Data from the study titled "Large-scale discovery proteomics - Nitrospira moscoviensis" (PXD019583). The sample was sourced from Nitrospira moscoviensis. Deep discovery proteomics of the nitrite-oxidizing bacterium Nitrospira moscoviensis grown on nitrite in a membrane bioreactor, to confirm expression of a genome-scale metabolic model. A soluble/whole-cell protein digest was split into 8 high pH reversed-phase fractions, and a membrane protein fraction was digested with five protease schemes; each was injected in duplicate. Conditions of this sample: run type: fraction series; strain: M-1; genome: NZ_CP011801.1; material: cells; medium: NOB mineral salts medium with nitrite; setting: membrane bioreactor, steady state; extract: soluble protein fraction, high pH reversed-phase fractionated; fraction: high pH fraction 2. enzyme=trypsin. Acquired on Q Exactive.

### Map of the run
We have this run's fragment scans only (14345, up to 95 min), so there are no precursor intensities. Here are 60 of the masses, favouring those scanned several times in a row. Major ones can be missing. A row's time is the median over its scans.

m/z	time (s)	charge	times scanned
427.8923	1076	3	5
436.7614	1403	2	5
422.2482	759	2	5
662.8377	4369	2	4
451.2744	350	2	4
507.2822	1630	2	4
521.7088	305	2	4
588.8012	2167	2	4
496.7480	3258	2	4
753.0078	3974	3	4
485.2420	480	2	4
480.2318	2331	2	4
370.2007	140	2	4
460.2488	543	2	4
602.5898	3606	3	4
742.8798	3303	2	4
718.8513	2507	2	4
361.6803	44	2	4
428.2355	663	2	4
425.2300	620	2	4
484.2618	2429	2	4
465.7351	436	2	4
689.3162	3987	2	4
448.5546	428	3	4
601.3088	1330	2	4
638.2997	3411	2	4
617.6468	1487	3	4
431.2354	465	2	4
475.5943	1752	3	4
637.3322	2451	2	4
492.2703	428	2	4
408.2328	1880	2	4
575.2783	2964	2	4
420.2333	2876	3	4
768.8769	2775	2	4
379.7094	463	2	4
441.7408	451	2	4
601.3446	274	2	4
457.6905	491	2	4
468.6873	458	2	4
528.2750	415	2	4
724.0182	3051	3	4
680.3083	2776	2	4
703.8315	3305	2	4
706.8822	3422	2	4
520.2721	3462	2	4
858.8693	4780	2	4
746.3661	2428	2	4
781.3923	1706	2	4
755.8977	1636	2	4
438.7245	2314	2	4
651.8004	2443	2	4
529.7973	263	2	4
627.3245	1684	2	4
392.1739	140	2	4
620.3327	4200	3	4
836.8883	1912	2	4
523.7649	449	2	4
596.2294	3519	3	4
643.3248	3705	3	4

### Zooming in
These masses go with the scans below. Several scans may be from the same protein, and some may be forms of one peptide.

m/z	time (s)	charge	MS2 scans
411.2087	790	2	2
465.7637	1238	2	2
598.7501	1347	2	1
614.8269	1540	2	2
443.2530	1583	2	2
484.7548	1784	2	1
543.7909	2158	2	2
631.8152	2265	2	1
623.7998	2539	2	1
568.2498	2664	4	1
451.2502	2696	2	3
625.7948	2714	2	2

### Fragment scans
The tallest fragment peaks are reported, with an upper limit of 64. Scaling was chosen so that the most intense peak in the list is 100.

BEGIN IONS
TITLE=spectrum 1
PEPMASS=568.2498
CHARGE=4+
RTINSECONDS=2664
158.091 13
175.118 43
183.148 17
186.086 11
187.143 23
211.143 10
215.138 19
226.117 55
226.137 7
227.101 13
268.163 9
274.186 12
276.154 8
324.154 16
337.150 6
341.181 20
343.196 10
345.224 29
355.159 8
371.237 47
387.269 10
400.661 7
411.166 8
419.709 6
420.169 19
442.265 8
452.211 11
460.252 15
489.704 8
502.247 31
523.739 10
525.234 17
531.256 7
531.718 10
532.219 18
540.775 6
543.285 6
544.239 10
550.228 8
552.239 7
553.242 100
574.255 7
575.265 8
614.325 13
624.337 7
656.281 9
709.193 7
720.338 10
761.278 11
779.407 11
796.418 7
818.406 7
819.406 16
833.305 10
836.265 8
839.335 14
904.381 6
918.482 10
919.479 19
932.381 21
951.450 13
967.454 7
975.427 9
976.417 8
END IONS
Marked peaks: no ion series assigned
Match: unidentified

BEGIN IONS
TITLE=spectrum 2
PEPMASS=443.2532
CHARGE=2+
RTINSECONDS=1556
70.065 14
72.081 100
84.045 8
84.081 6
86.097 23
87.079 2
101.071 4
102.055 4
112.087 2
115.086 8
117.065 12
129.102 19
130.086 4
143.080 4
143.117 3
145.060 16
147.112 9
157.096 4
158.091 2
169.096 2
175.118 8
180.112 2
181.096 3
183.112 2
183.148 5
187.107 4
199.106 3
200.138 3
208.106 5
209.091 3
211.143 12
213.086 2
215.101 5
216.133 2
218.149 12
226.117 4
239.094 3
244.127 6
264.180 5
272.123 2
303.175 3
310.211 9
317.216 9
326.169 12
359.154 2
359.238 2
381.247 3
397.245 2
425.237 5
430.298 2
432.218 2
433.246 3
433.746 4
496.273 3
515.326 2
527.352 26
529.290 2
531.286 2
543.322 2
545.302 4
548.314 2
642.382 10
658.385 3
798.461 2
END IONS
Marked peaks: 147.11 = y1 | 218.15 = y2 | 317.22 = y3 | 430.30 = y4 | 527.35 = y5 | 264.18 = y5^2+ | 642.38 = y6 | 798.46 = y8 | 145.06 = b2 | 244.13 = b3 | 359.15 = b4 | 129.10 = y1-H2O | 130.09 = y1-NH3 | 200.14 = y2-H2O | 226.12 = b3-H2O | 117.07 = a2 | 216.13 = a3 | 157.10 = internal GV | 183.15 = internal PL-CO | 187.11 = internal VD-CO | 211.14 = internal PL | 213.09 = internal DP | 215.10 = internal VD | 272.12 = internal GVD | 310.21 = internal PLV | 326.17 = internal DPL | 381.25 = internal PLVA | 425.24 = internal VDPL | 70.07 = imm. P | 72.08 = imm. V | 84.08 = imm. K-NH3 | 86.10 = imm. L/I
Match: SGVDPLVAK - 0.99

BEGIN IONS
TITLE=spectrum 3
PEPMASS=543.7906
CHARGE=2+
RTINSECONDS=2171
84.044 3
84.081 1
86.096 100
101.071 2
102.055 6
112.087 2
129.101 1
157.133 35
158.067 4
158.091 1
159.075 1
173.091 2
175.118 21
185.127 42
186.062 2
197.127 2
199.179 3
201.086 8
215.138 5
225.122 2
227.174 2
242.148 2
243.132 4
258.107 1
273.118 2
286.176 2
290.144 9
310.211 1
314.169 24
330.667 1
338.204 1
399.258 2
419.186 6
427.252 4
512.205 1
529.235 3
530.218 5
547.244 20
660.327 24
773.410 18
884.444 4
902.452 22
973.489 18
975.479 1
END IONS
Marked peaks: 175.12 = y1 | 290.14 = y2 | 419.19 = y3 | 547.24 = y4 | 660.33 = y5 | 330.67 = y5^2+ | 773.41 = y6 | 902.45 = y7 | 973.49 = y8 | 185.13 = b2 | 314.17 = b3 | 427.25 = b4 | 158.09 = y1-NH3 | 273.12 = y2-NH3 | 529.24 = y4-H2O | 530.22 = y4-NH3 | 884.44 = y7-H2O | 157.13 = a2 | 286.18 = a3 | 399.26 = a4 | 173.09 = internal AE-CO | 199.18 = internal LI-CO | 201.09 = internal AE | 215.14 = internal EL-CO | 225.12 = internal EL-H2O | 227.17 = internal LI | 242.15 = internal IQ | 243.13 = internal EL | 258.11 = internal QE | 84.04 = imm. E-H2O | 86.10 = imm. L/I | 101.07 = imm. Q | 102.06 = imm. E | 112.09 = imm. R-NH3
Match: IAELIQEDR - 0.99

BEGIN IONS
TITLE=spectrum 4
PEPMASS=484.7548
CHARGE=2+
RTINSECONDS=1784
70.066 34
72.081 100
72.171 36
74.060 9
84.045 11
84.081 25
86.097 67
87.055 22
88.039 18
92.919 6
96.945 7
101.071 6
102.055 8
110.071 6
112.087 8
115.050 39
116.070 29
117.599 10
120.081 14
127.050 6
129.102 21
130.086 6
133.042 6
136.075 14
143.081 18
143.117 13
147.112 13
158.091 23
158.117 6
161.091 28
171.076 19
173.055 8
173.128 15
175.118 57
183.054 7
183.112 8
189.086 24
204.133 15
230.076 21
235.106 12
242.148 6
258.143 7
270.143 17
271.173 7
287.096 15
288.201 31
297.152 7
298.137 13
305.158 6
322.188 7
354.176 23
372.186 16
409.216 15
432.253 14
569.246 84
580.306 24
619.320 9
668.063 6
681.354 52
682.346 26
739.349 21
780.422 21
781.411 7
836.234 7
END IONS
Marked peaks: 175.12 = y1 | 288.20 = y2 | 580.31 = y4 | 681.35 = y5 | 780.42 = y6 | 189.09 = b2 | 158.09 = y1-NH3 | 271.17 = y2-NH3 | 171.08 = b2-H2O | 270.14 = b3-H2O | 161.09 = a2 | 72.08 = imm. V | 74.06 = imm. T | 84.05 = imm. E-H2O | 86.10 = imm. L/I | 102.06 = imm. E | 112.09 = imm. R-NH3 | 136.08 = imm. Y
Match: STVTYELR - 0.99

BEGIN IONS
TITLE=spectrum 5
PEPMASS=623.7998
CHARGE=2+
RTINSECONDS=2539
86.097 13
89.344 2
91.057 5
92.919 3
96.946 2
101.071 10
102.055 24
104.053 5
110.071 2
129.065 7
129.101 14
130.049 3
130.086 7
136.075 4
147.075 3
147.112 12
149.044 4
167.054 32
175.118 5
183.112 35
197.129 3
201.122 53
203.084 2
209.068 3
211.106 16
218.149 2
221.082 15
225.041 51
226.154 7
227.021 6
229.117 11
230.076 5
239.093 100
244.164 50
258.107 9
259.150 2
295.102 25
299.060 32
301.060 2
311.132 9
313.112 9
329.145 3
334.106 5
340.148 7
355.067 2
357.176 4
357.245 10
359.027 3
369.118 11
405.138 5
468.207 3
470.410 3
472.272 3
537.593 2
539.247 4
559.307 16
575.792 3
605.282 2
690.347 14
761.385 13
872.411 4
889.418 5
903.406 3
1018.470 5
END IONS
Marked peaks: 147.11 = y1 | 244.16 = y2 | 357.25 = y3 | 472.27 = y4 | 559.31 = y5 | 690.35 = y6 | 761.39 = y7 | 229.12 = b2 | 129.10 = y1-H2O | 130.09 = y1-NH3 | 226.15 = y2-H2O | 872.41 = y8-NH3 | 211.11 = b2-H2O | 340.15 = b3-H2O | 468.21 = b4-H2O | 539.25 = b5-H2O | 102.06 = a1 | 201.12 = a2 | 311.13 = internal EQA-H2O | 329.15 = internal EQA | 334.11 = internal MSD | 357.18 = internal VEQ | 86.10 = imm. L/I | 101.07 = imm. Q | 104.05 = imm. M
Match: EVEQAMSDLPK - 0.99

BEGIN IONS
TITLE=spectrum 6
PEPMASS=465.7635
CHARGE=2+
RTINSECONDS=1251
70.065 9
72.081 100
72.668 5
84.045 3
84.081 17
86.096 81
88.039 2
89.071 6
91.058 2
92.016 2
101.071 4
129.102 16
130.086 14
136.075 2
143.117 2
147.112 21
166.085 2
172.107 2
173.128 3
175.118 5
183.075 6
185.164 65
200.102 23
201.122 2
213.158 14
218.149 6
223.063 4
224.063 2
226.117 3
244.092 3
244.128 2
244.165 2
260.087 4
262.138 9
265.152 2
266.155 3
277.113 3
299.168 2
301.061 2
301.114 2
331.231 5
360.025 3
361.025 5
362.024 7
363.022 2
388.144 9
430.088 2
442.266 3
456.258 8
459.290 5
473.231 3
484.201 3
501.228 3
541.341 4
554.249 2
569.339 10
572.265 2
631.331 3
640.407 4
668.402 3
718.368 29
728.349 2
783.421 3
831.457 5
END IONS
Marked peaks: 147.11 = y1 | 218.15 = y2 | 331.23 = y3 | 459.29 = y4 | 631.33 = y6 | 718.37 = y7 | 831.46 = y8 | 213.16 = b2 | 129.10 = y1-H2O | 130.09 = y1-NH3 | 201.12 = y2-NH3 | 442.27 = y4-NH3 | 185.16 = a2 | 244.09 = internal DQ | 260.09 = internal SGD | 301.11 = internal GDQ | 388.14 = internal SGDQ | 72.08 = imm. V | 84.05 = imm. Q-NH3 | 84.08 = imm. K-NH3 | 86.10 = imm. L/I | 88.04 = imm. D | 101.07 = imm. Q
Match: VLSGDQLAK - 0.99

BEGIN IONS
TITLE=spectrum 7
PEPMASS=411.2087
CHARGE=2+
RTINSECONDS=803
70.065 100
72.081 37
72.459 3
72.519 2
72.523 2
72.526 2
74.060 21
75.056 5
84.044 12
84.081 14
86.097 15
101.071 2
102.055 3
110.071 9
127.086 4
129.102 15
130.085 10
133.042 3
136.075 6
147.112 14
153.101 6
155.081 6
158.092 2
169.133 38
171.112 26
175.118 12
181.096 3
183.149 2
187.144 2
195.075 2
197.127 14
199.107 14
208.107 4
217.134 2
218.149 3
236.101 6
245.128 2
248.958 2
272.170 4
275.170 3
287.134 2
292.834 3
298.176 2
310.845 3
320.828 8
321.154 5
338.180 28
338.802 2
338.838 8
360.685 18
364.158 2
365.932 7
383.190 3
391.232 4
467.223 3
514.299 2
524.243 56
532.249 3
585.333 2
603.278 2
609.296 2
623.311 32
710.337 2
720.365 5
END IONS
Marked peaks: 175.12 = y1 | 338.18 = y2 | 467.22 = y3 | 524.24 = y4 | 623.31 = y5 | 720.37 = y6 | 360.69 = y6^2+ | 199.11 = b2 | 298.18 = b3 | 158.09 = y1-NH3 | 321.15 = y2-NH3 | 181.10 = b2-H2O | 74.06 = a1 | 171.11 = a2 | 169.13 = internal PV-CO | 197.13 = internal PV | 383.19 = internal PVGE | 70.07 = imm. P | 72.08 = imm. V | 84.04 = imm. E-H2O | 102.06 = imm. E | 136.08 = imm. Y
Match: TPVGEYR - 0.99

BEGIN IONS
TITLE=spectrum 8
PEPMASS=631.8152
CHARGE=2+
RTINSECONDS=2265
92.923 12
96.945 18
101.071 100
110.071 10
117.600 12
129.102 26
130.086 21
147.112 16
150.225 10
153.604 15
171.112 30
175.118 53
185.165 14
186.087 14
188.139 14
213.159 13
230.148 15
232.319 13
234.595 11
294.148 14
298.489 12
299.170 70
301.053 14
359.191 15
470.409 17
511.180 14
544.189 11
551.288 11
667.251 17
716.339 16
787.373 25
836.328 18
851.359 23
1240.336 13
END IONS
Marked peaks: 147.11 = y1 | 294.15 = y2 | 667.25 = y5 | 171.11 = b2 | 299.17 = b3 | 129.10 = y1-H2O | 130.09 = y1-NH3 | 230.15 = y2-CH4SO | 359.19 = y3-CH4SO | 716.34 = y6-CH4SO | 787.37 = y7-CH4SO | 101.07 = imm. Q
Match: LGQIAIEDEM(+15.99)K - 0.99

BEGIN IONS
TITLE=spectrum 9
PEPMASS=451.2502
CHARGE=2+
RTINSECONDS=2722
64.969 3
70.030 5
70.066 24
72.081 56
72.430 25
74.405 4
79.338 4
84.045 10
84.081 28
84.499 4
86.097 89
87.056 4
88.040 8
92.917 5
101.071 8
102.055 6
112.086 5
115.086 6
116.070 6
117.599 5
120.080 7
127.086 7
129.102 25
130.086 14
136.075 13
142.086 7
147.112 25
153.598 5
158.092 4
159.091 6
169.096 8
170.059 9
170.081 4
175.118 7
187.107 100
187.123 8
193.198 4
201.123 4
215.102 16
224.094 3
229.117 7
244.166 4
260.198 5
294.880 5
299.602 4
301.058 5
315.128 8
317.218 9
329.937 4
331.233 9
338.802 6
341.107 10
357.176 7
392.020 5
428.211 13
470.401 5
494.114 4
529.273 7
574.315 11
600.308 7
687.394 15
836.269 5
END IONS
Marked peaks: 147.11 = y1 | 260.20 = y2 | 331.23 = y3 | 574.32 = y5 | 687.39 = y6 | 215.10 = b2 | 129.10 = y1-H2O | 130.09 = y1-NH3 | 88.04 = a1 | 187.11 = a2 | 201.12 = internal LD-CO | 229.12 = internal LD | 315.13 = internal DQA | 357.18 = internal LDQ | 428.21 = internal LDQA | 72.08 = imm. V | 84.05 = imm. Q-NH3 | 84.08 = imm. K-NH3 | 86.10 = imm. L/I | 101.07 = imm. Q
Match: DVLDQALK - 0.98

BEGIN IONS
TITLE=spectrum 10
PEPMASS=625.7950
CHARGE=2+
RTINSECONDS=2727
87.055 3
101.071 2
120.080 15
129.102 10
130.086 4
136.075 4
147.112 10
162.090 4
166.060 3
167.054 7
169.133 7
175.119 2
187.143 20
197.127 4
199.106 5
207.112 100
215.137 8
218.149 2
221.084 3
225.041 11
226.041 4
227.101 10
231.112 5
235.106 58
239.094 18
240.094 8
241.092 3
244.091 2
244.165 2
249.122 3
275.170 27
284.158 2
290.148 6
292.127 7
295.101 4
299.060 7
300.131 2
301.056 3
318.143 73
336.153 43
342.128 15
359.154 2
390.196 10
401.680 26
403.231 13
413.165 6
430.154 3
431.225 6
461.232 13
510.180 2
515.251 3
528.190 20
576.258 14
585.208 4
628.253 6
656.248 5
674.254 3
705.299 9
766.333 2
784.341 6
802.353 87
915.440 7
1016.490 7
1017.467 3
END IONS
Marked peaks: 147.11 = y1 | 218.15 = y2 | 275.17 = y3 | 390.20 = y4 | 461.23 = y5 | 576.26 = y6 | 705.30 = y7 | 802.35 = y8 | 401.68 = y8^2+ | 915.44 = y9 | 1016.49 = y10 | 235.11 = b2 | 336.15 = b3 | 129.10 = y1-H2O | 130.09 = y1-NH3 | 784.34 = y8-H2O | 318.14 = b3-H2O | 431.23 = b4-H2O | 207.11 = a2 | 187.14 = internal TL-CO | 197.13 = internal TL-H2O | 199.11 = internal PE-CO | 215.14 = internal TL | 227.10 = internal PE | 231.11 = internal FT-H2O | 244.09 = internal ADG | 249.12 = internal FT | 342.13 = internal PED | 413.17 = internal PEDA | 528.19 = internal PEDAD | 585.21 = internal PEDADG | 120.08 = imm. F
Match: SFTLPEDADGAK - 0.99

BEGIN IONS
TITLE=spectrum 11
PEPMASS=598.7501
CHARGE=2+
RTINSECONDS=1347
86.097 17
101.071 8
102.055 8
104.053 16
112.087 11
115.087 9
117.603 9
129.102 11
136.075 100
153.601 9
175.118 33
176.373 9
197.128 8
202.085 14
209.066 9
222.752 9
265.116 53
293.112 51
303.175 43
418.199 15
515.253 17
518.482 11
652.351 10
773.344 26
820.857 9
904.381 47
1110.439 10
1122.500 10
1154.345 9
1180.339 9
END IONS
Marked peaks: 175.12 = y1 | 303.18 = y3 | 418.20 = y4 | 515.25 = y5 | 773.34 = y8 | 904.38 = y9 | 293.11 = b2 | 265.12 = a2 | 102.06 = imm. E | 104.05 = imm. M | 112.09 = imm. R-NH3 | 136.08 = imm. Y
Match: YEMGNSPN(+0.98)GAR - 0.99

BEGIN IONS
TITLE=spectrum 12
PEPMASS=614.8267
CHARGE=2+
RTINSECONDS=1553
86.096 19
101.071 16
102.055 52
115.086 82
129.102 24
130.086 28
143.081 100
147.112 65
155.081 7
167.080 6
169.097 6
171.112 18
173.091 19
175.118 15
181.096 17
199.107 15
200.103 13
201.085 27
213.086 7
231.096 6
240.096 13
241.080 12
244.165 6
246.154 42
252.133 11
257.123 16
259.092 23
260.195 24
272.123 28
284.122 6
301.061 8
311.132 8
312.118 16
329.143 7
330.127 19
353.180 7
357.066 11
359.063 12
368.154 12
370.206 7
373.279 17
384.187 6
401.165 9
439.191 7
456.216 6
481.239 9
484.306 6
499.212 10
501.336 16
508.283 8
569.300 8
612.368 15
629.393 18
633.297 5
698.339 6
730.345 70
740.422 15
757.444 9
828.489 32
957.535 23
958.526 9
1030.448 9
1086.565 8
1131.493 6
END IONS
Marked peaks: 147.11 = y1 | 260.20 = y2 | 373.28 = y3 | 501.34 = y4 | 629.39 = y5 | 757.44 = y6 | 828.49 = y7 | 957.54 = y8 | 1086.57 = y9 | 143.08 = b2 | 272.12 = b3 | 401.17 = b4 | 129.10 = y1-H2O | 130.09 = y1-NH3 | 484.31 = y4-NH3 | 612.37 = y5-NH3 | 740.42 = y6-NH3 | 115.09 = a2 | 173.09 = internal AE-CO | 200.10 = internal AQ | 201.09 = internal AE | 231.10 = internal EE-CO | 241.08 = internal EE-H2O | 257.12 = internal QQ | 259.09 = internal EE | 311.13 = internal EAQ-H2O | 312.12 = internal AEE-H2O | 329.14 = internal EAQ | 330.13 = internal AEE | 370.21 = internal QQL | 456.22 = internal AQQQ | 86.10 = imm. L/I | 101.07 = imm. Q | 102.06 = imm. E
Match: AAEEAQQQLIK - 0.99

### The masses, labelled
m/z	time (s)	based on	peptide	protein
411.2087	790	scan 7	TPVGEYR	gyrA
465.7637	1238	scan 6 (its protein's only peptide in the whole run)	VLSGDQLAK	Uncharacterized protein (A0A0K2GCW2) (rests on one peptide)
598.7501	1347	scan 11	YEMGNSPN(+0.98)GAR	Lipoprotein SmpA/OmlA domain-containing protein (A0A0K2GJA1)
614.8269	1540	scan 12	AAEEAQQQLIK	Lipoprotein SmpA/OmlA domain-containing protein (A0A0K2GJA1)
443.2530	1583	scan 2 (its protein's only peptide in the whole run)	SGVDPLVAK	nuoM (rests on one peptide)
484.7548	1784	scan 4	STVTYELR	General secretion pathway protein C (A0A0K2GC34)
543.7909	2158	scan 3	IAELIQEDR	gyrA
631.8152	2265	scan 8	LGQIAIEDEM(+15.99)K	gyrA
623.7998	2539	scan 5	EVEQAMSDLPK	General secretion pathway protein C (A0A0K2GC34)
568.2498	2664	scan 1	not assigned	-
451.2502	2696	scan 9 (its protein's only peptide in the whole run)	DVLDQALK	histidine kinase (A0A0K2GGQ3) (rests on one peptide)
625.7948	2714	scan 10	SFTLPEDADGAK	Heat shock protein, Hsp20 family (A0A0K2GI74)

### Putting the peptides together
- Scans 3, 7 and 8: 3 peptides of DNA gyrase subunit A (gyrA, A0A0K2G694). These scans cover residues 7-17, 276-284 and 724-730 of its 824 residues.
- Scans 4 and 5: 2 peptides of General secretion pathway protein C (NITMOv2_2104, A0A0K2GC34). These scans cover residues 201-211 and 290-297 of its 297 residues.
- Scans 11 and 12: 2 peptides of Lipoprotein SmpA/OmlA domain-containing protein (NITMOv2_4555, A0A0K2GJA1). These scans cover residues 69-79 and 138-148 of its 165 residues.